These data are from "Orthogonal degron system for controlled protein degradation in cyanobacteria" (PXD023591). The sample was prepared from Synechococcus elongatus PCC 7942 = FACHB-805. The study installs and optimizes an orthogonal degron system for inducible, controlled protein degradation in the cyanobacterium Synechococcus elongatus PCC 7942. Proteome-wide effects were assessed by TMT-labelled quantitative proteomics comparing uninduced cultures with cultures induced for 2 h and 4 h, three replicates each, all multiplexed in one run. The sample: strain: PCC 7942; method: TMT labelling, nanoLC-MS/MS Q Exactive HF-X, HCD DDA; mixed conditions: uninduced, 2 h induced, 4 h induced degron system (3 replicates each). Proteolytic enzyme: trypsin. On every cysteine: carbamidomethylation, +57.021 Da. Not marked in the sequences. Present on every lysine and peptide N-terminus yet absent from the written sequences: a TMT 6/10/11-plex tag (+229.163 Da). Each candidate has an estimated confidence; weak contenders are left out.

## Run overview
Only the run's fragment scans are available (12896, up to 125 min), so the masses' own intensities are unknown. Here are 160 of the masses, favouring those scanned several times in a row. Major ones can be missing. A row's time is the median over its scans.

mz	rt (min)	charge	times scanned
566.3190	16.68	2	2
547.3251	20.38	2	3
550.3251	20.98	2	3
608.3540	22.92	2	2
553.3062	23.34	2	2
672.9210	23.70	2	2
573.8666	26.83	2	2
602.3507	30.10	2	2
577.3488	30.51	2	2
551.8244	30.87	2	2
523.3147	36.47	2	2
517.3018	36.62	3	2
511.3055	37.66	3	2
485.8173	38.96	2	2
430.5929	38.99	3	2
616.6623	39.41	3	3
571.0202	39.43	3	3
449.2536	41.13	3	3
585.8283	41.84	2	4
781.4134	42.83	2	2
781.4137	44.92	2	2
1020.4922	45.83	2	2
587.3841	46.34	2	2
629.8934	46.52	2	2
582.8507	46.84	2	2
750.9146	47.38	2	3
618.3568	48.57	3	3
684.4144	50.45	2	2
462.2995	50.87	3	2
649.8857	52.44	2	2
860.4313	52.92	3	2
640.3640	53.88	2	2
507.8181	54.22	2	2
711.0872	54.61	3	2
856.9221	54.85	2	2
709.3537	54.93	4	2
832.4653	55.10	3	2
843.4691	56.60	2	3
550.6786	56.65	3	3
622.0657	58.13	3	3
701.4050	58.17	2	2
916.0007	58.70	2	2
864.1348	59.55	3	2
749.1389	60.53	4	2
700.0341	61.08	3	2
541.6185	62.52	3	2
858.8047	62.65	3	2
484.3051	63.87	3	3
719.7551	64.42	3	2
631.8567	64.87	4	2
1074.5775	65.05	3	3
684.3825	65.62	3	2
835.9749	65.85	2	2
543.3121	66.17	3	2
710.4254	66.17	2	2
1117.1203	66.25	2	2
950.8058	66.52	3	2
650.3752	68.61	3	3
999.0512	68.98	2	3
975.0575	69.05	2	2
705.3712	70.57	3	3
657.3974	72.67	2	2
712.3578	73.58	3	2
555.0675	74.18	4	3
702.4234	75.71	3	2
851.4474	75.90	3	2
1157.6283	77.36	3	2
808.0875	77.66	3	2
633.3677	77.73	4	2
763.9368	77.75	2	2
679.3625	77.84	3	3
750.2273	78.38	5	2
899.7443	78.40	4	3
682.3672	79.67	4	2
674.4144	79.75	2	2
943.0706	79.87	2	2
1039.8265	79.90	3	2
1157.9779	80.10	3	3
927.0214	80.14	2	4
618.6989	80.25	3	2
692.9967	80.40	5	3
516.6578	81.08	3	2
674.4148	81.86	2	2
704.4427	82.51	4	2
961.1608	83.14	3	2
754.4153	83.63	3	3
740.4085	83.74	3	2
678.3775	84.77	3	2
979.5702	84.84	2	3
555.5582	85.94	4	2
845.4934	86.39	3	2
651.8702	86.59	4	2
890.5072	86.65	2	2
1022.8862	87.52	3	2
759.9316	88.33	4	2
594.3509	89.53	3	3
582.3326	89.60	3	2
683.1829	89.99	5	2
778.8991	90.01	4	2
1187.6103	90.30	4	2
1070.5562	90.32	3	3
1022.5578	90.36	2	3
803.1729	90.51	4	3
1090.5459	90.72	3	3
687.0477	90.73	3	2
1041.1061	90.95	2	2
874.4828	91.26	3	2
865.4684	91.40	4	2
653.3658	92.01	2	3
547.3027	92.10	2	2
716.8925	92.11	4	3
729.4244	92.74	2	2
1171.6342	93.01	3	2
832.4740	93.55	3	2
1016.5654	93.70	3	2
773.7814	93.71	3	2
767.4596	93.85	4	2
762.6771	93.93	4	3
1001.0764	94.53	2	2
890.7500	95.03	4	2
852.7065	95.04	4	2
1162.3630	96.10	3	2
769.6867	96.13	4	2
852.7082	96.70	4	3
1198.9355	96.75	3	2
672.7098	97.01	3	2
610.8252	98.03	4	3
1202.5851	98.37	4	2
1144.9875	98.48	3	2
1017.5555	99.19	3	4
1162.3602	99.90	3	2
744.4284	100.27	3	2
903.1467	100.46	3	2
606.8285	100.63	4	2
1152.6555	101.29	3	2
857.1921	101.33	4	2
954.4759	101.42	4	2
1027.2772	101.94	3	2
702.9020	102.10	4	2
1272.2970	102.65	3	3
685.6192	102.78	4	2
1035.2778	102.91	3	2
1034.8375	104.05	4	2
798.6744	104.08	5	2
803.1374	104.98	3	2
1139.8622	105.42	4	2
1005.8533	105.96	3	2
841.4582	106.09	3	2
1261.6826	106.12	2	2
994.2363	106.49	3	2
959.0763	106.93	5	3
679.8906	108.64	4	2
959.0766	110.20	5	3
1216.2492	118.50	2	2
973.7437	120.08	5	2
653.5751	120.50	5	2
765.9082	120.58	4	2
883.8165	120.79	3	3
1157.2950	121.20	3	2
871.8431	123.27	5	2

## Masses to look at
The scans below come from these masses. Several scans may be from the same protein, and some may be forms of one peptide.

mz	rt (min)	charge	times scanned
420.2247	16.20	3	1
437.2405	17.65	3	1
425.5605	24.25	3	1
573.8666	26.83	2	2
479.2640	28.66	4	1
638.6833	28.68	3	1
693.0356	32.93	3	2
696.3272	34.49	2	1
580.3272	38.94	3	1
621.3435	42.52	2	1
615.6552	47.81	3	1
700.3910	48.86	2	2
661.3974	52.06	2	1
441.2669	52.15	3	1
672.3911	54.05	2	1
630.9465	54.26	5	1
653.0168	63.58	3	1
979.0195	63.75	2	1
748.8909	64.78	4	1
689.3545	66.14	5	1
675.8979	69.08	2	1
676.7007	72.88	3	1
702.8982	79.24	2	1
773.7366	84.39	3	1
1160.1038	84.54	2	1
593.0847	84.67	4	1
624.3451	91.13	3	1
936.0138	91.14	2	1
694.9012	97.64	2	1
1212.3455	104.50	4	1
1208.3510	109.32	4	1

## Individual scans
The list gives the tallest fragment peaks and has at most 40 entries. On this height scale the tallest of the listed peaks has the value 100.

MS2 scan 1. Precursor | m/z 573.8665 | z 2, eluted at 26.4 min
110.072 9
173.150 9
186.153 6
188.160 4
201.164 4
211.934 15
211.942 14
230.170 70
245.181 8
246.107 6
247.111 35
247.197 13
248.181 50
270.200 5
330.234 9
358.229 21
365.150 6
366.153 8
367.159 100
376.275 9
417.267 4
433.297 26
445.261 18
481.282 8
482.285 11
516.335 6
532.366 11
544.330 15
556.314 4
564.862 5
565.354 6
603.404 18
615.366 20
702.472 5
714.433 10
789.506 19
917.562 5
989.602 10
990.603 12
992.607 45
Ions assigned: 376.275 y1 +K, 433.297 y2 +G, 532.366 y3 +V, 603.404 y4 +A, 702.472 y5 +V, 789.506 y6 +S, 358.229 b1 +Q, 445.261 b2 +S, 544.330 b3 +V, 615.366 b4 +A, 714.433 b5 +V, 330.234 a1, 417.267 a2, 516.335 a3, 564.862 precursor-H2O 2+, 565.354 precursor-NH3 2+, 230.170 whole tag
Proposed peptide: QSVAVGK (confidence 99%)

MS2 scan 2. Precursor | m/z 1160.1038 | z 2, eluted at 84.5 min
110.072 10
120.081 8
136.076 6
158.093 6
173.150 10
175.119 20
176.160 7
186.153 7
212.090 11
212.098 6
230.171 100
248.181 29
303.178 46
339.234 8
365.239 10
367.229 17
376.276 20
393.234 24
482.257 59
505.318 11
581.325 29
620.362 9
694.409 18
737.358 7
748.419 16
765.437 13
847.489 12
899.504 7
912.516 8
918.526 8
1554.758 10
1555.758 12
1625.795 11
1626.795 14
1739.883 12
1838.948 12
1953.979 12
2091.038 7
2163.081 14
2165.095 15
Ions assigned: 175.119 y1 +R, 303.178 y3 +AG, 737.358 y7, 1554.758 y14, 1625.795 y15 +A, 367.229 b1 +H, 482.257 b2 +D, 581.325 b3 +V, 694.409 b4 +I, 912.516 b6 +AF, 158.093 y1-NH3, 339.234 a1, 110.072 Imm-H, 120.081 Imm-F, 136.076 Imm-Y, 230.171 whole tag, 1555.758 y14 iso1, 1626.795 y15 iso1
Proposed peptide: HDVIAFLTNVNEYVGDAGR (confidence 99%)

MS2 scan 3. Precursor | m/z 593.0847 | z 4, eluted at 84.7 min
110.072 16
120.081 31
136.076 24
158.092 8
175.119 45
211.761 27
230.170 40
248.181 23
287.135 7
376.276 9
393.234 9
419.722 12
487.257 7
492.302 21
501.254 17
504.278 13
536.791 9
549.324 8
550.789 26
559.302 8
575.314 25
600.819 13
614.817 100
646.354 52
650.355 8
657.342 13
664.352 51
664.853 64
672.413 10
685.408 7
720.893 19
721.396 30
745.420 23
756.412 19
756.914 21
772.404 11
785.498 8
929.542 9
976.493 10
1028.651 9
Ions assigned: 175.119 y1 +R, 504.278 y4 +SLE, 575.314 y5 +A, 646.354 y6 +A, 745.420 y7 +V, 929.542 y9 +AL, 419.722 b5 2+, 501.254 b6 2+ +Y, 550.789 b7 2+ +V, 614.817 b8 2+ +Q, 664.352 b9 2+ +V, 720.893 b10 2+ +L, 756.412 b11 2+ +A, 158.092 y1-NH3, 287.135 y2-NH3, 487.257 y4-NH3, 110.072 Imm-H, 136.076 Imm-Y, 230.170 whole tag, 664.853 b9 2+ iso1, 721.396 b10 2+ iso1, 756.914 b11 2+ iso1
Proposed peptide: DRHAEYVQVLALVAASLER (confidence 99%)

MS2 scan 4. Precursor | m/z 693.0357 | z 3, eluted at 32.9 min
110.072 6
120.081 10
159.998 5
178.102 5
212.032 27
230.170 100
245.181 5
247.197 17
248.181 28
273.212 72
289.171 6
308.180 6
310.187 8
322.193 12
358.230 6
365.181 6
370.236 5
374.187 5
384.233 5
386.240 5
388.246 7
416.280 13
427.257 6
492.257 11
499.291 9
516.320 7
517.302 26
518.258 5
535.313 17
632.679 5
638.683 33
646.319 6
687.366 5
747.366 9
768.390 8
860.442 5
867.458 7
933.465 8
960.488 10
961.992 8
Ions assigned: 492.257 y4, 499.291 y8 2+, 860.442 y14 2+, 358.230 b1 +Q, 518.258 b2 +C, 646.319 b3 +Q, 747.366 b4 +T, 933.465 b6 +VS, 768.390 y6-NH3, 867.458 y7-NH3, 687.366 precursor-NH3 3+, 110.072 Imm-H, 120.081 Imm-F, 230.170 whole tag
Proposed peptide: QCQTVSFIVHRPGRY (confidence 99%)

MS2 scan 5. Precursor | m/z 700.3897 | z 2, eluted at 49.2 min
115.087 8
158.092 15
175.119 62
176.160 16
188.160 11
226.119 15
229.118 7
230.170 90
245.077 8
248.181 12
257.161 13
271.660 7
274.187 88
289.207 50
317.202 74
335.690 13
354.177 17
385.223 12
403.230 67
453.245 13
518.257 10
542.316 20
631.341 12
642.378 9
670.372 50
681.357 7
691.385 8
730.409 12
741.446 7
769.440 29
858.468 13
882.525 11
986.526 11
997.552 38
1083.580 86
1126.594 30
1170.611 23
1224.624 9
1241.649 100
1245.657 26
Ions assigned: 175.119 y1 +R, 274.187 y2 +V, 403.230 y3 +E, 518.257 y4 +D, 631.341 y5 +L, 730.409 y6 +V, 858.468 y7 +Q, 986.526 y8 +Q, 1083.580 y9 +P, 317.202 b1 +S, 542.316 b3 +PQ, 670.372 b4 +Q, 769.440 b5 +V, 882.525 b6 +L, 997.552 b7 +D, 1126.594 b8 +E, 158.092 y1-NH3, 257.161 y2-NH3, 385.223 y3-H2O, 289.207 a1, 642.378 a4, 741.446 a5, 691.385 precursor-H2O 2+, 226.119 PQ internal, 229.118 LD internal, 245.077 DE internal, 354.177 PQQ internal, 453.245 PQQV internal, 681.357 PQQVLD internal, 230.170 whole tag
Proposed peptide: SPQQVLDEVR (confidence 99%)

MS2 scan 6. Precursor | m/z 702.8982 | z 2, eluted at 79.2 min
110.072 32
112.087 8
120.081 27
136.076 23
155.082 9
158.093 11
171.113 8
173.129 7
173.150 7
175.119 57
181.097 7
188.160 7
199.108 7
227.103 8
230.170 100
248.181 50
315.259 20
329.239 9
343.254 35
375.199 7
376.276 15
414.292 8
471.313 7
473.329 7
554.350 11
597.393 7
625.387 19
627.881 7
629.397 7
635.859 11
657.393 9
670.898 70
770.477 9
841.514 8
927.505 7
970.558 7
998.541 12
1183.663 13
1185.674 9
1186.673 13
Ions assigned: 175.119 y1 +R, 343.254 b1 +L, 414.292 b2 +A, 471.313 b3 +G, 657.393 b4 +W, 770.477 b5 +L, 841.514 b6 +A, 970.558 b7 +E, 158.093 y1-NH3, 927.505 y8-CH4SO, 998.541 y9-CH4SO, 315.259 a1, 629.397 a4, 670.898 precursor-CH4SO 2+, 112.087 Imm-R-NH3, 230.170 whole tag
Proposed peptide: LAGWLAEM(ox)LR (confidence 99%)

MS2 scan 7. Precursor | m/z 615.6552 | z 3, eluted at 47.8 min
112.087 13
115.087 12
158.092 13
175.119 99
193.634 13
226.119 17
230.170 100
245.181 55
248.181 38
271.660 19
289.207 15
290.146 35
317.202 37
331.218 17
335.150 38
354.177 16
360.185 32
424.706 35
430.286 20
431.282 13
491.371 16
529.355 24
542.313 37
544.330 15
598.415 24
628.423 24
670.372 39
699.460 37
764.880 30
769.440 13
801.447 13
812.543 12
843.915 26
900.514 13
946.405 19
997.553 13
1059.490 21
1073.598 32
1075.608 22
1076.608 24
Compared with scan 5, this peptide measures about 445.18 Da heavier. The peaks in common include that scan's b1, b3, b4, b5, b7 and y1.
Ions assigned: 175.119 y1 +R, 335.150 y2 +C, 360.185 y5 2+ +VRE, 424.706 y6 2+ +E, 764.880 y12 2+, 317.202 b1 +S, 542.313 b3 +PQ, 670.372 b4 +Q, 769.440 b5 +V, 997.553 b7 +LD, 158.092 y1-NH3, 946.405 y7-NH3, 1059.490 y8-NH3, 289.207 a1, 226.119 PQ internal, 354.177 PQQ internal, 112.087 Imm-R-NH3, 230.170 whole tag
Proposed peptide: SPQQVLDEVRECR (confidence 99%)
Likely co-fragmented peptide: TVVVAIEDR (2+), giving 290.146 y2, 430.286 b2, 529.355 b3, 628.423 b4, 699.460 b5, 801.447 y7, 812.543 b6, 900.514 y8

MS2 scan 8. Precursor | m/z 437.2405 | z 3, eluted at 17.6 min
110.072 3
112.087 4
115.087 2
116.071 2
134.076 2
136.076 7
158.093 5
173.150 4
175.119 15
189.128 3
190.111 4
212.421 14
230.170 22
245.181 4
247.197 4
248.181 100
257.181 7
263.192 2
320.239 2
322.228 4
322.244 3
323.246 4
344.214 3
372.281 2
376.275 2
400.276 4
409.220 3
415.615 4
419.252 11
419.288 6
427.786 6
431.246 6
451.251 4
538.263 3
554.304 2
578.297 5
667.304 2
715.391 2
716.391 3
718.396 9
Ions assigned: 175.119 y1 +R, 409.220 y3 +AY, 538.263 y4 +E, 667.304 y5 +E, 400.276 b2 +GL, 451.251 b6 2+, 158.093 y1-NH3, 372.281 a2, 112.087 Imm-R-NH3, 136.076 Imm-Y, 230.170 whole tag
Proposed peptide: GLSREEAYR (confidence 99%)

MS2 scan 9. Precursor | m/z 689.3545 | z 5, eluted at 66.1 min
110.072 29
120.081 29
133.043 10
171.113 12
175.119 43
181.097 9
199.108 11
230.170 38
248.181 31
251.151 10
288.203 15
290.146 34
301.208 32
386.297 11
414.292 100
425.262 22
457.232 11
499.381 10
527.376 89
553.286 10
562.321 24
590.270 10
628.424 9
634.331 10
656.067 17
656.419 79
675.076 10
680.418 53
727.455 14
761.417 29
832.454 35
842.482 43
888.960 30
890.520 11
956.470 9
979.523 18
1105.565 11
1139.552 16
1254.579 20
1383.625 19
Ions assigned: 175.119 y1 +R, 288.203 y2 +L, 425.262 y3 +H, 562.321 y4 +H, 761.417 y6 +AQ, 832.454 y7 +A, 979.523 y8 +F, 1139.552 y9 +C, 1254.579 y10 +D, 1383.625 y11 +E, 301.208 b1 +A, 414.292 b2 +L, 527.376 b3 +I, 656.419 b4 +E, 727.455 b5 +A, 842.482 b6 +D, 386.297 a2, 499.381 a3, 628.424 a4, 171.113 PT-CO internal, 181.097 PT-H2O internal, 199.108 PT internal, 251.151 HL internal, 634.331 PTVQAH internal, 110.072 Imm-H, 120.081 Imm-F, 133.043 Imm-C(cam), 230.170 whole tag
Proposed peptide: ALIEADPTVQAHLSAAEIEDCFAAQHHLR (confidence 99%)

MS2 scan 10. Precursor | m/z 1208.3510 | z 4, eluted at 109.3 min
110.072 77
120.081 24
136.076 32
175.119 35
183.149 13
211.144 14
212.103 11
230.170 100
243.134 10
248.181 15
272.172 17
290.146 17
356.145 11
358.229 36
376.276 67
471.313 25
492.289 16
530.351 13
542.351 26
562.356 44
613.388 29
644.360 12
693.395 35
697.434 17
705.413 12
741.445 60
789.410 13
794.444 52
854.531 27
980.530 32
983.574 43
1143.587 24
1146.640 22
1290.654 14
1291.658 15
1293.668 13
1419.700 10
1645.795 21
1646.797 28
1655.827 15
Ions assigned: 376.276 y1 +K, 562.356 y2 +W, 693.395 y3 +M, 794.444 y4 +T, 980.530 y5 +W, 1143.587 y6 +Y, 1290.654 y7 +F, 1419.700 y8 +E, 1645.795 y10 +PE, 358.229 b1 +Q, 471.313 b2 +I, 542.351 b3 +A, 613.388 b4 +A, 741.445 b5 +Q, 854.531 b6 +I, 983.574 b7 +E, 1146.640 b8 +Y, 1293.668 b9 +M(ox), 183.149 PL-CO internal, 211.144 PL internal, 212.103 NP internal, 243.134 IE internal, 356.145 PEE internal, 110.072 Imm-H, 120.081 Imm-F, 136.076 Imm-Y, 230.170 whole tag, 1291.658 y7 iso1, 1646.797 y10 iso1
Proposed peptide: QIAAQIEYM(ox)IEQGFHPLIEFNEHSNPEEFYWTMWK (confidence 90%)

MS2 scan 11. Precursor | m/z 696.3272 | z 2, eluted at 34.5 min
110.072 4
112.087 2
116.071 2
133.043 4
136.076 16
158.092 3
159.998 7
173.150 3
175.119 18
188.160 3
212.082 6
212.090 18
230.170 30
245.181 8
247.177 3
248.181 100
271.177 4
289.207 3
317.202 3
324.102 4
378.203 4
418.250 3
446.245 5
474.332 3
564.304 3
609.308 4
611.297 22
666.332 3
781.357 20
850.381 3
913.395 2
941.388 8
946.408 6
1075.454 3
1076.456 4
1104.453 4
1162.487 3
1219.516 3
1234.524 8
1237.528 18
Ions assigned: 175.119 y1 +R, 611.297 y4 +CYI, 946.408 y7 +YGD, 1075.454 y8 +E, 317.202 b1 +S, 446.245 b2 +E, 609.308 b3 +Y, 666.332 b4 +G, 781.357 b5 +D, 941.388 b6 +C, 1104.453 b7 +Y, 158.092 y1-NH3, 271.177 y2-NH3, 289.207 a1, 418.250 a2, 913.395 a6, 1076.456 a7, 112.087 Imm-R-NH3, 133.043 Imm-C(cam), 136.076 Imm-Y, 230.170 whole tag
Proposed peptide: SEYGDCYIR (confidence 99%)

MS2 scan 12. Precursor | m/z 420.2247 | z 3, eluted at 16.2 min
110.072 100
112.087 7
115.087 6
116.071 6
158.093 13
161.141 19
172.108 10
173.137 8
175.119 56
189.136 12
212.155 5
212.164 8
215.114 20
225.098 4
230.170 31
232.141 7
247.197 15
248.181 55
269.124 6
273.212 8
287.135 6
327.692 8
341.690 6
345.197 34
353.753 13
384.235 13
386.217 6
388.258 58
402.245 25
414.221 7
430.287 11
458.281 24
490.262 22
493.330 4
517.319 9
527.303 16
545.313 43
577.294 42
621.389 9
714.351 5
Ions assigned: 175.119 y1 +R, 490.262 y4 +SVE, 577.294 y5 +S, 714.351 y6 +H, 345.197 b1 +D, 458.281 b2 +I, 545.313 b3 +S, 341.690 b4 2+ +H, 158.093 y1-NH3, 287.135 y2-NH3, 527.303 b3-H2O, 430.287 a2, 517.319 a3, 414.221 precursor-H2O 3+, 225.098 SH internal, 110.072 Imm-H, 112.087 Imm-R-NH3, 230.170 whole tag
Proposed peptide: DISHSSVER (confidence 99%)

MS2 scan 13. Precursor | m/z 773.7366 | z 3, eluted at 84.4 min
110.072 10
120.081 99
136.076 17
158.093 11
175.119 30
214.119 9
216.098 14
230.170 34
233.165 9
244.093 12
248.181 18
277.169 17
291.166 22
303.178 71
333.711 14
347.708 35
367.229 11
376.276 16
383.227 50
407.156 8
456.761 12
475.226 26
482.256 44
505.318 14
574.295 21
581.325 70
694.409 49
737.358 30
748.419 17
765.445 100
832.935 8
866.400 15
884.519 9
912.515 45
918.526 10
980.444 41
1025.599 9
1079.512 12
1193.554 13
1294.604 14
The same neutral mass as scan 2, at another charge and at about the same time. Shared peaks include that scan's b1, b2, b3, b4, b6, y1, y3 and y7.
Ions assigned: 175.119 y1 +R, 303.178 y3 +AG, 475.226 y5 +GD, 574.295 y6 +V, 737.358 y7 +Y, 866.400 y8 +E, 980.444 y9 +N, 1079.512 y10 +V, 1193.554 y11 +N, 1294.604 y12 +T, 367.229 b1 +H, 482.256 b2 +D, 581.325 b3 +V, 291.166 b3 2+, 694.409 b4 +I, 347.708 b4 2+, 765.445 b5 +A, 383.227 b5 2+, 912.515 b6 +F, 456.761 b6 2+, 1025.599 b7 +L, 158.093 y1-NH3, 884.519 a6, 214.119 NV internal, 216.098 TN internal, 244.093 NE internal, 407.156 NEY internal, 110.072 Imm-H, 120.081 Imm-F, 136.076 Imm-Y, 230.170 whole tag
Proposed peptide: HDVIAFLTNVNEYVGDAGR (confidence 99%)

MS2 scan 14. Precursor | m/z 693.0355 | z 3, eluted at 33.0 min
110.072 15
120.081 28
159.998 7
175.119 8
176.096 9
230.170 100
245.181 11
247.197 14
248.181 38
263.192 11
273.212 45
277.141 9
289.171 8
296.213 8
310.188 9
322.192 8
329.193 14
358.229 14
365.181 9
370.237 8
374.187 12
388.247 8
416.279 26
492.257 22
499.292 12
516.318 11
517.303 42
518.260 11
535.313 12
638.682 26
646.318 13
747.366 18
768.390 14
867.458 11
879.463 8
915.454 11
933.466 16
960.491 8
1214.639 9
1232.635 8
Same precursor as scan 4 and at about the same time. The peaks in common include that scan's b1, b2, b3, b4, b6, y4 and y8 2+.
Ions assigned: 492.257 y4, 499.292 y8 2+, 358.229 b1 +Q, 518.260 b2 +C, 646.318 b3 +Q, 747.366 b4 +T, 933.466 b6 +VS, 768.390 y6-NH3, 867.458 y7-NH3, 1214.639 y10-NH3, 915.454 b6-H2O, 110.072 Imm-H, 120.081 Imm-F, 230.170 whole tag
Proposed peptide: QCQTVSFIVHRPGRY (confidence 99%)

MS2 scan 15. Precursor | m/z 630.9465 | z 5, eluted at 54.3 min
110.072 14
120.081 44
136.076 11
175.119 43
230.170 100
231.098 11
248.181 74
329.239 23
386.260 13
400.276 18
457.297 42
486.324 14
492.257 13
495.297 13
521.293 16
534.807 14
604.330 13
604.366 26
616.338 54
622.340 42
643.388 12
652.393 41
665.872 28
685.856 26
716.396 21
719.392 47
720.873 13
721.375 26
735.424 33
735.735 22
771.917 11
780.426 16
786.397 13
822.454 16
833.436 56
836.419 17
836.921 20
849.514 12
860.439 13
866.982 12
Ions assigned: 492.257 y4, 616.338 y10 2+, 665.872 y11 2+ +V, 716.396 y12 2+ +T, 780.426 y13 2+ +Q, 860.439 y14 2+ +C, 735.735 y16 3+ +KQ, 329.239 b1 +V, 400.276 b2 +A, 457.297 b3 +G, 604.366 b4 +F, 719.392 b5 +D, 833.436 b6 +N, 652.393 b8 2+ +IK, 771.917 y13-NH3 2+, 643.388 b8-H2O 2+, 486.324 KQ internal, 110.072 Imm-H, 120.081 Imm-F, 136.076 Imm-Y, 230.170 whole tag
Proposed peptide: VAGFDNIKQCQTVSFIVHRPGRY (confidence 99%)

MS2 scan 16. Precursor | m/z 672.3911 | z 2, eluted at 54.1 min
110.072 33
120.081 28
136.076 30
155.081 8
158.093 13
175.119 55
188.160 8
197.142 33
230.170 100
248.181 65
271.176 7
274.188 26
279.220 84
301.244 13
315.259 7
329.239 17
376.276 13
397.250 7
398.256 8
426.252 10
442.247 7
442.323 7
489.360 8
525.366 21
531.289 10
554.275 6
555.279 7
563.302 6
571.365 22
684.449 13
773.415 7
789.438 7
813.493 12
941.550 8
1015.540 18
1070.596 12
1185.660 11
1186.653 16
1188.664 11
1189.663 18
Ions assigned: 175.119 y1 +R, 274.188 y2 +V, 531.289 y4 +QE, 773.415 y6 +IE, 1015.540 y8 +LE, 329.239 b1 +V, 442.323 b2 +L, 571.365 b3 +E, 684.449 b4 +I, 813.493 b5 +E, 941.550 b6 +Q, 1070.596 b7 +E, 158.093 y1-NH3, 301.244 a1, 230.170 whole tag
Proposed peptide: VLEIEQEVR (confidence 99%)

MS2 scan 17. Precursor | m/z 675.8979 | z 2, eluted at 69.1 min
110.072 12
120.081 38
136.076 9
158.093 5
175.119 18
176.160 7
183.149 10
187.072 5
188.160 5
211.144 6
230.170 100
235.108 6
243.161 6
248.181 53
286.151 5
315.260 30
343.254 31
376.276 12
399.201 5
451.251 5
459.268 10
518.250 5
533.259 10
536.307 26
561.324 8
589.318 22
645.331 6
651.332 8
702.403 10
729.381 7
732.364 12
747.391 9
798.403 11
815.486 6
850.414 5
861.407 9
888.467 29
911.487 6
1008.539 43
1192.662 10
Ions assigned: 376.276 y1 +K, 536.307 y2 +C, 651.332 y3 +D, 798.403 y4 +F, 911.487 y5 +L, 1008.539 y6 +P, 343.254 b1 +L, 815.486 b5, 315.260 a1, 120.081 Imm-F, 230.170 whole tag
Proposed peptide: LPLFDCK (confidence 99%)

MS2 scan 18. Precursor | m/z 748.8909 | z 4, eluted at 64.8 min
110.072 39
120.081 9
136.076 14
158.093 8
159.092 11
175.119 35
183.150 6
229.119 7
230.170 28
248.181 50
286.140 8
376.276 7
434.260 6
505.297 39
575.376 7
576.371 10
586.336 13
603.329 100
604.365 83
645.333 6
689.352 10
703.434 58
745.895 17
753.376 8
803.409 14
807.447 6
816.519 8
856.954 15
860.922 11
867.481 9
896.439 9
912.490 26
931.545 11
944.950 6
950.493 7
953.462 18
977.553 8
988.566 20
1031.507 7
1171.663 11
Ions assigned: 175.119 y1 +R, 645.333 y6, 912.490 y9 +PGL, 603.329 y11 2+ +HR, 689.352 y13 2+ +GD, 745.895 y14 2+ +L, 803.409 y15 2+ +D, 860.922 y16 2+ +D, 896.439 y17 2+ +A, 953.462 y18 2+ +N, 1031.507 y20 2+ +GV, 434.260 b2 +GF, 505.297 b3 +A, 604.365 b4 +V, 703.434 b5 +V, 816.519 b6 +L, 931.545 b7 +D, 988.566 b8 +G, 158.093 y1-NH3, 944.950 y18-NH3 2+, 576.371 a4, 229.119 LD internal, 286.140 LDG internal, 110.072 Imm-H, 120.081 Imm-F, 230.170 whole tag
Proposed peptide: GFAVVLDGVNADDLGDHRPGLQAAAER (confidence 99%)

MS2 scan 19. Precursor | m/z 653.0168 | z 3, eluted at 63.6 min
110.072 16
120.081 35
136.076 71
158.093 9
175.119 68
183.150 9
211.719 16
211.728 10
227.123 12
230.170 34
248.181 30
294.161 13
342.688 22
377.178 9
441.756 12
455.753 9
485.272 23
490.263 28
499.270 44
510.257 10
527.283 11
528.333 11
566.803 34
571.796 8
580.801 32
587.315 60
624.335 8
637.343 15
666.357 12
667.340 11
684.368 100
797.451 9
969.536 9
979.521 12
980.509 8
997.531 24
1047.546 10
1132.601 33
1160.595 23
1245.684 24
Ions assigned: 175.119 y1 +R, 377.178 y3 +SD, 490.263 y4 +L, 587.315 y5 +P, 294.161 y5 2+, 684.368 y6 +P, 342.688 y6 2+, 797.451 y7 +L, 1047.546 y9 +SY, 455.753 b5 2+, 997.531 b6 +S, 499.270 b6 2+, 1160.595 b7 +Y, 580.801 b7 2+, 637.343 b8 2+ +L, 158.093 y1-NH3, 666.357 y6-H2O, 667.340 y6-NH3, 979.521 b6-H2O, 980.509 b6-NH3, 571.796 b7-H2O 2+, 969.536 a6, 1132.601 a7, 510.257 PPLSD internal, 120.081 Imm-F, 136.076 Imm-Y, 230.170 whole tag
Proposed peptide: RFETFSYLPPLSDR (confidence 99%)

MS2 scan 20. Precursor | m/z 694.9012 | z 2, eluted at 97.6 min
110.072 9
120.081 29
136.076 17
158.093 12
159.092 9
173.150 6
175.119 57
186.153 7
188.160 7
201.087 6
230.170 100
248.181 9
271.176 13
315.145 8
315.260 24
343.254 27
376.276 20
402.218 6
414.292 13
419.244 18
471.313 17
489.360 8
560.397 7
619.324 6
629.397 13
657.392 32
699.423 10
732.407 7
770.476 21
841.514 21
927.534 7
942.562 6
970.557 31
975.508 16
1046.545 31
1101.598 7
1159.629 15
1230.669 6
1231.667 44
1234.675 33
Compared with scan 6, this peptide measures about 15.99 Da lighter. Recurring here: scan 6's b1, b2, b3, b4, b5, b6, b7 and y1.
Ions assigned: 175.119 y1 +R, 419.244 y3 +ML, 619.324 y5 +AE, 732.407 y6 +L, 975.508 y8 +GW, 1046.545 y9 +A, 343.254 b1 +L, 414.292 b2 +A, 471.313 b3 +G, 657.392 b4 +W, 770.476 b5 +L, 841.514 b6 +A, 970.557 b7 +E, 1101.598 b8 +M, 158.093 y1-NH3, 271.176 y2-NH3, 402.218 y3-NH3, 315.260 a1, 629.397 a4, 942.562 a7, 201.087 AE internal, 315.145 AGW internal, 159.092 Imm-W, 230.170 whole tag
Proposed peptide: LAGWLAEMLR (confidence 99%)

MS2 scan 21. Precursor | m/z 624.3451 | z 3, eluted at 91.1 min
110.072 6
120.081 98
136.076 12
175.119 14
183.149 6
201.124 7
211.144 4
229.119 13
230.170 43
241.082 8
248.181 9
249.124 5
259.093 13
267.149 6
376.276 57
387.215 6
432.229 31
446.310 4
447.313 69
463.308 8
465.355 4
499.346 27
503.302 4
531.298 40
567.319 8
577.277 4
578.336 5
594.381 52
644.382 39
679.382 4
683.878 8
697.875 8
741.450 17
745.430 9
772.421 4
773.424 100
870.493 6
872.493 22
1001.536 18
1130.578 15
Ions assigned: 376.276 y1 +K, 447.313 y2 +A, 594.381 y3 +F, 741.450 y4 +F, 870.493 y5 +E, 432.229 b2 +SD, 531.298 b3 +V, 644.382 b4 +L, 773.424 b5 +E, 872.493 b6 +V, 1001.536 b7 +E, 1130.578 b8 +E, 503.302 a3, 745.430 a5, 201.124 EV-CO internal, 229.119 EV internal, 241.082 EE-H2O internal, 259.093 EE internal, 120.081 Imm-F, 230.170 whole tag
Proposed peptide: SDVLEVEEFFAK (confidence 99%)

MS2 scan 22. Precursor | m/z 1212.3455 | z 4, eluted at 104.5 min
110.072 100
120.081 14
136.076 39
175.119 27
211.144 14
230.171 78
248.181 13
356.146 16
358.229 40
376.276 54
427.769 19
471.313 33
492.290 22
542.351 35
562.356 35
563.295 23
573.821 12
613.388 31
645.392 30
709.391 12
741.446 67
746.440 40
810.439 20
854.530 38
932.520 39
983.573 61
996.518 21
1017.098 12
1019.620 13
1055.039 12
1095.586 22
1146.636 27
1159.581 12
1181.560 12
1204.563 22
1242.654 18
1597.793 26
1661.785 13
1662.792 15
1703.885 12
Against scan 10, this peptide measures about 15.98 Da heavier. The peaks in common include scan 10's b3, b4, b5, b6, b7, b8, y1 and y2. Moved by the same mass: scan 10's y4 to 810.439, y5 to 996.518, y6 to 1159.581, y10 to 1661.785.
Ions assigned: 376.276 y1 +K, 562.356 y2 +W, 709.391 y3 +M(ox), 810.439 y4 +T, 996.518 y5 +W, 1159.581 y6 +Y, 1661.785 y10, 358.229 b1 +Q, 471.313 b2 +I, 542.351 b3 +A, 613.388 b4 +A, 741.446 b5 +Q, 854.530 b6 +I, 983.573 b7 +E, 1146.636 b8 +Y, 645.392 y3-CH4SO, 746.440 y4-CH4SO, 932.520 y5-CH4SO, 1095.586 y6-CH4SO, 1242.654 y7-CH4SO, 1597.793 y10-CH4SO, 211.144 PL internal, 356.146 PEE internal, 110.072 Imm-H, 120.081 Imm-F, 136.076 Imm-Y, 230.171 whole tag, 1662.792 y10 iso1
Proposed peptide: QIAAQIEYM(ox)IEQGFHPLIEFNEHSNPEEFYWTM(ox)WK (confidence 90%)

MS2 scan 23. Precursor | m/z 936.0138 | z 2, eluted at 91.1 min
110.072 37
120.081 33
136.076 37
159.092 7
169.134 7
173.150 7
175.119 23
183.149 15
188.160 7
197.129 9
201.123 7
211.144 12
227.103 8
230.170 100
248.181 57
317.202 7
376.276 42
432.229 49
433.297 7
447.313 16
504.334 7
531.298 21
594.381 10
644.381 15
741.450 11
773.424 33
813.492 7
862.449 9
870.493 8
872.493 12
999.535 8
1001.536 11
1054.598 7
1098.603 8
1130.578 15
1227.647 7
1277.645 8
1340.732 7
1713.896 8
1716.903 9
Same neutral mass as scan 21, at another charge and at about the same time. The peaks in common include scan 21's b6, b7, b8, y1, y2, y3, y4 and y5.
Ions assigned: 376.276 y1 +K, 447.313 y2 +A, 594.381 y3 +F, 741.450 y4 +F, 870.493 y5 +E, 999.535 y6 +E, 1098.603 y7 +V, 1227.647 y8 +E, 1340.732 y9 +L, 317.202 b1 +S, 432.229 b2 +D, 531.298 b3 +V, 644.381 b4 +L, 773.424 b5 +E, 872.493 b6 +V, 1001.536 b7 +E, 1130.578 b8 +E, 1277.645 b9 +F, 120.081 Imm-F, 230.170 whole tag
Proposed peptide: SDVLEVEEFFAK (confidence 99%)

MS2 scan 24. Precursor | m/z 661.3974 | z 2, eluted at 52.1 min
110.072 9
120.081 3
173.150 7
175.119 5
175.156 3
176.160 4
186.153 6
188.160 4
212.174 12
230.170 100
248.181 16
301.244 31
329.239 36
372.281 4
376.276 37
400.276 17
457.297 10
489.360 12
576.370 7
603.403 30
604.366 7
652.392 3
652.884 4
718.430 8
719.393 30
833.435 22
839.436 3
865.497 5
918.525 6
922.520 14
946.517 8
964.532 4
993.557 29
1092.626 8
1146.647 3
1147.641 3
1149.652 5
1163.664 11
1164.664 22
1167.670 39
Against scan 15, this peptide measures about 1828.92 Da lighter. Recurring here: scan 15's b1, b2, b3, b4, b5 and b6.
Ions assigned: 376.276 y1 +K, 489.360 y2 +I, 603.403 y3 +N, 718.430 y4 +D, 865.497 y5 +F, 922.520 y6 +G, 993.557 y7 +A, 329.239 b1 +V, 400.276 b2 +A, 457.297 b3 +G, 604.366 b4 +F, 719.393 b5 +D, 833.435 b6 +N, 946.517 b7 +I, 301.244 a1, 372.281 a2, 576.370 a4, 918.525 a7, 652.392 precursor-H2O 2+, 652.884 precursor-NH3 2+, 120.081 Imm-F, 230.170 whole tag
Proposed peptide: VAGFDNIK (confidence 99%)

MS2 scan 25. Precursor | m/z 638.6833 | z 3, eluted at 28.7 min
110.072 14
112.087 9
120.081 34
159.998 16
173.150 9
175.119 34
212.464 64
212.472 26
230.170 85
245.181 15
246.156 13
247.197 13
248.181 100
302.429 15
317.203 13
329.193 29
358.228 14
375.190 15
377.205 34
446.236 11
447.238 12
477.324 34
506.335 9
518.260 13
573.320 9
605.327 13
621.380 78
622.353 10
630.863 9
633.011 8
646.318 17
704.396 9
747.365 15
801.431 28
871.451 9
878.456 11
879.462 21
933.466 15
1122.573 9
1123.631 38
Compared with scan 14, this peptide measures about 163.06 Da lighter. Shared peaks include that scan's b1, b2, b3, b4 and b6. Shifted by that mass: scan 14's y4 to 329.193 (y3 here).
Ions assigned: 175.119 y1 +R, 329.193 y3 +PG, 622.353 y5 +HR, 358.228 b1 +Q, 518.260 b2 +C, 646.318 b3 +Q, 747.365 b4 +T, 933.466 b6 +VS, 605.327 y5-NH3, 704.396 y6-NH3, 633.011 precursor-NH3 3+, 110.072 Imm-H, 112.087 Imm-R-NH3, 120.081 Imm-F, 230.170 whole tag
Proposed peptide: QCQTVSFIVHRPGR (confidence 99%)

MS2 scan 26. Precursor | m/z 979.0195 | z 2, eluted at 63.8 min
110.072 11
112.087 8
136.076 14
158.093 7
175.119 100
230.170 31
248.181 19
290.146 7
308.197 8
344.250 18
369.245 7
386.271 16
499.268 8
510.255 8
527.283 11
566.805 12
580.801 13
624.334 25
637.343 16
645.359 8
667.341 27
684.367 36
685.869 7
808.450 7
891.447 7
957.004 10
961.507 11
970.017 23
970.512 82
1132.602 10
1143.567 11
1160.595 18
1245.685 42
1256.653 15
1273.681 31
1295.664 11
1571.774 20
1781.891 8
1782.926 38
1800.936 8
Same neutral mass as scan 19, in a different charge state and at about the same time. Recurring here: scan 19's b7, b7 2+, b8 2+, y1 and y6.
Ions assigned: 175.119 y1 +R, 290.146 y2 +D, 684.367 y6, 1295.664 y11, 1571.774 y13 +FE, 386.271 b1 +R, 1160.595 b7, 580.801 b7 2+, 1273.681 b8 +L, 637.343 b8 2+, 685.869 b9 2+ +P, 1782.926 b13, 158.093 y1-NH3, 667.341 y6-NH3, 645.359 b3-NH3, 1143.567 b7-NH3, 1256.653 b8-NH3, 1132.602 a7, 1245.685 a8, 970.017 precursor-H2O 2+, 970.512 precursor-NH3 2+, 308.197 LPP internal, 510.255 PPLSD internal, 112.087 Imm-R-NH3, 136.076 Imm-Y, 230.170 whole tag
Proposed peptide: RFETFSYLPPLSDR (confidence 99%)

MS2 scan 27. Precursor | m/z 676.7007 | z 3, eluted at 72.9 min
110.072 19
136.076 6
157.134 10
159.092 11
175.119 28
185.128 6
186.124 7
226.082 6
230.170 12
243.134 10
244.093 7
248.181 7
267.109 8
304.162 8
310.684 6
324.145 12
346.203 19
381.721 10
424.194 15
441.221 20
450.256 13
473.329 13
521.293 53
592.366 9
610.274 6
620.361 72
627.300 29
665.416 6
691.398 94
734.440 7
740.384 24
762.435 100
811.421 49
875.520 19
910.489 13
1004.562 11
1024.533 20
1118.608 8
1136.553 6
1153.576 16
Ions assigned: 175.119 y1 +R, 304.162 y2 +E, 441.221 y3 +H, 627.300 y4 +W, 740.384 y5 +L, 811.421 y6 +A, 910.489 y7 +V, 1024.533 y8 +N, 1153.576 y9 +E, 450.256 b2 +GY, 521.293 b3 +A, 620.361 b4 +V, 691.398 b5 +A, 762.435 b6 +A, 875.520 b7 +L, 1004.562 b8 +E, 1118.608 b9 +N, 424.194 y3-NH3, 610.274 y4-NH3, 1136.553 y9-NH3, 592.366 a4, 734.440 a6, 157.134 AL-CO internal, 185.128 AL internal, 226.082 EN-H2O internal, 243.134 LE internal, 244.093 EN internal, 267.109 HE internal, 324.145 WH internal, 110.072 Imm-H, 136.076 Imm-Y, 159.092 Imm-W, 230.170 whole tag
Proposed peptide: GYAVAALENVALWHER (confidence 99%)

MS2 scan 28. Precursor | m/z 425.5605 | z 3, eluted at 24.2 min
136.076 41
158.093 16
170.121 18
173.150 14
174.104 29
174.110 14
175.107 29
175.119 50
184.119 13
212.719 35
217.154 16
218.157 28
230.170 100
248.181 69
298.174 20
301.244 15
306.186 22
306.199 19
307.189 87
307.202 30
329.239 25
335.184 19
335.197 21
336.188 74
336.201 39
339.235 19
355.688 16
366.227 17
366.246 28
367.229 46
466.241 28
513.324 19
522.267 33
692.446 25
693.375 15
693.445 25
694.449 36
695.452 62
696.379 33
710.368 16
Ions assigned: 175.119 y1 +R, 466.241 y3 +YQ, 367.229 b1 +H, 184.119 b1 2+, 298.174 b3 2+ +LD, 710.368 b4 +D, 355.688 b4 2+, 158.093 y1-NH3, 339.235 a1, 136.076 Imm-Y, 230.170 whole tag
Proposed peptide: HLDDVYQR (confidence 99%)

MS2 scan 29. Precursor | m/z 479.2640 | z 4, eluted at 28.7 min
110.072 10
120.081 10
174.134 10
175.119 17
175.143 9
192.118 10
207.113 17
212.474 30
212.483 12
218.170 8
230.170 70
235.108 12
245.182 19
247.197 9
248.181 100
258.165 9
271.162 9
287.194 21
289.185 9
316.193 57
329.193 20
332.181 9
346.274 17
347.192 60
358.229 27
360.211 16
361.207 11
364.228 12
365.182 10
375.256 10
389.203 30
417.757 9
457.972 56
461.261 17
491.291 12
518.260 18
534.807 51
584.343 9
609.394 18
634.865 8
Same neutral mass as scan 25, in a different charge state and at about the same time. Shared peaks include that scan's b1, b2, y1 and y3.
Ions assigned: 175.119 y1 +R, 329.193 y3 +PG, 417.757 y7 2+, 491.291 y8 2+ +F, 534.807 y9 2+ +S, 584.343 y10 2+ +V, 634.865 y11 2+ +T, 358.229 b1 +Q, 518.260 b2 +C, 110.072 Imm-H, 120.081 Imm-F, 230.170 whole tag
Proposed peptide: QCQTVSFIVHRPGR (confidence 99%)

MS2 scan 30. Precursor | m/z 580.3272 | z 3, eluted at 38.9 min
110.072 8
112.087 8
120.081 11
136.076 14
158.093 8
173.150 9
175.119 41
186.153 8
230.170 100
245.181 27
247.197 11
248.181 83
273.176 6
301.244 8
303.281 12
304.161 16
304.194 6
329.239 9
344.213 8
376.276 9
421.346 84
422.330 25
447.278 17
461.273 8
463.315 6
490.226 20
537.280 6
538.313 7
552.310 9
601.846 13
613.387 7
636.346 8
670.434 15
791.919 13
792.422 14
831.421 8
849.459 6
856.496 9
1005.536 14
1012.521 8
Ions assigned: 175.119 y1 +R, 537.280 y4 +FSQ, 636.346 y5 +V, 849.459 y8 +GGV, 1012.521 y9 +Y, 344.213 b1 +N, 552.310 b8 2+, 601.846 b9 2+ +V, 158.093 y1-NH3, 112.087 Imm-R-NH3, 120.081 Imm-F, 136.076 Imm-Y, 230.170 whole tag
Proposed peptide: NLNRYGGVVFSQR (confidence 99%)

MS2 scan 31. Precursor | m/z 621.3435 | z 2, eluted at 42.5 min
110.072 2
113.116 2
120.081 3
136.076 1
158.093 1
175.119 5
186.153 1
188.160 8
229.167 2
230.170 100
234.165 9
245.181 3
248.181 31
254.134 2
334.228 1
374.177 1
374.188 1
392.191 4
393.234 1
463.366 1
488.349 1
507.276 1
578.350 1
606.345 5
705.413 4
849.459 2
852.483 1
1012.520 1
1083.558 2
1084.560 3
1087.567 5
Ions assigned: 175.119 y1 +R, 849.459 y8, 393.234 b1 +Y, 507.276 b3 +GG, 606.345 b4 +V, 705.413 b5 +V, 852.483 b6 +F, 158.093 y1-NH3, 578.350 a4, 120.081 Imm-F, 136.076 Imm-Y, 230.170 whole tag
Proposed peptide: YGGVVFSQR (confidence 90%)

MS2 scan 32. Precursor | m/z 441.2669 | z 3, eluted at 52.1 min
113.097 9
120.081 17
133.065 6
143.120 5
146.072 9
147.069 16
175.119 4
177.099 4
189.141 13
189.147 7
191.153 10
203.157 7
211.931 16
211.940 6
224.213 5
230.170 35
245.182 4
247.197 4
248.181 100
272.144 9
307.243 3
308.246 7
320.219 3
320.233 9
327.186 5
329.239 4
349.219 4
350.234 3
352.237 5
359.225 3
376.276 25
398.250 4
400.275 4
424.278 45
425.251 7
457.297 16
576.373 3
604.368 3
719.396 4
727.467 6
Same neutral mass as scan 24, at another charge and at about the same time. Shared peaks include scan 24's b1, b2, b3, b4, b5 and y1.
Ions assigned: 376.276 y1 +K, 245.182 y2 2+ +I, 329.239 b1 +V, 400.275 b2 +A, 457.297 b3 +G, 604.368 b4 +F, 719.396 b5 +D, 576.373 a4, 120.081 Imm-F, 230.170 whole tag
Proposed peptide: VAGFDNIK (confidence 99%)

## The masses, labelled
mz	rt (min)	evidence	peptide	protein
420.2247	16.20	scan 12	DISHSSVER	Adenylosuccinate lyase (Q31RH2)
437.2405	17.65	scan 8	GLSREEAYR	Adenylosuccinate lyase (Q31RH2)
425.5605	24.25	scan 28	HLDDVYQR	Adenylosuccinate lyase (Q31RH2)
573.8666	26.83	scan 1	QSVAVGK	Adenylosuccinate lyase (Q31RH2)
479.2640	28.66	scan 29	QCQTVSFIVHRPGR	cbbS
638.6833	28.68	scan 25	QCQTVSFIVHRPGR	cbbS
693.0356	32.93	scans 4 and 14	QCQTVSFIVHRPGRY	cbbS
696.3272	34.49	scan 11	SEYGDCYIR	cbbS
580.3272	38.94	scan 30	NLNRYGGVVFSQR	Adenylosuccinate lyase (Q31RH2)
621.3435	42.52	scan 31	YGGVVFSQR	Adenylosuccinate lyase (Q31RH2)
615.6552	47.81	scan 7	SPQQVLDEVRECR	cbbS
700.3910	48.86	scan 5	SPQQVLDEVR	cbbS
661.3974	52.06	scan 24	VAGFDNIK	cbbS
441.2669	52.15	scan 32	VAGFDNIK	cbbS
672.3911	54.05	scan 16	VLEIEQEVR	Adenylosuccinate lyase (Q31RH2)
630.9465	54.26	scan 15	VAGFDNIKQCQTVSFIVHRPGRY	cbbS
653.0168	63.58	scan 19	RFETFSYLPPLSDR	cbbS
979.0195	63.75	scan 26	RFETFSYLPPLSDR	cbbS
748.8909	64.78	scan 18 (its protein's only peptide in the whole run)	GFAVVLDGVNADDLGDHRPGLQAAAER	Asparagine synthetase domain-containing protein (Q31NF2) (rests on one peptide)
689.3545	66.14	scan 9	ALIEADPTVQAHLSAAEIEDCFAAQHHLR	Adenylosuccinate lyase (Q31RH2)
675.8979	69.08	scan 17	LPLFDCK	cbbS
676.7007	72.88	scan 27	GYAVAALENVALWHER	Adenylosuccinate lyase (Q31RH2)
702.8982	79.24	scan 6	LAGWLAEM(ox)LR	Adenylosuccinate lyase (Q31RH2)
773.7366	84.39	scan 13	HDVIAFLTNVNEYVGDAGR	Adenylosuccinate lyase (Q31RH2)
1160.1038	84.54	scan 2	HDVIAFLTNVNEYVGDAGR	Adenylosuccinate lyase (Q31RH2)
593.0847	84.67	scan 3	DRHAEYVQVLALVAASLER	Adenylosuccinate lyase (Q31RH2)
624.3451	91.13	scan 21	SDVLEVEEFFAK	Adenylosuccinate lyase (Q31RH2)
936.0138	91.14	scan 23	SDVLEVEEFFAK	Adenylosuccinate lyase (Q31RH2)
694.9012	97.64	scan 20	LAGWLAEMLR	Adenylosuccinate lyase (Q31RH2)
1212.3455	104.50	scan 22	QIAAQIEYM(ox)IEQGFHPLIEFNEHSNPEEFYWTM(ox)WK	cbbS
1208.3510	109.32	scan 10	QIAAQIEYM(ox)IEQGFHPLIEFNEHSNPEEFYWTMWK	cbbS

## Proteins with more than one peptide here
- Scans 1, 2, 3, 6, 8, 9, 12, 13, 16, 20, 21, 23, 27, 28, 30 and 31: 13 peptides of Adenylosuccinate lyase (Synpcc7942_0315, Q31RH2). These scans cover residues 59-86, 154-163, 173-179, 217-235, 246-257, 286-310, 344-356, 365-373 and 392-428 of its 431 residues.
- Scans 4, 5, 7, 10, 11, 14, 15, 17, 19, 22, 24, 25, 26, 29 and 32: 10 peptides of Ribulose bisphosphate carboxylase small subunit (cbbS, Q31NB2). These scans cover residues 11-111 of its 111 residues.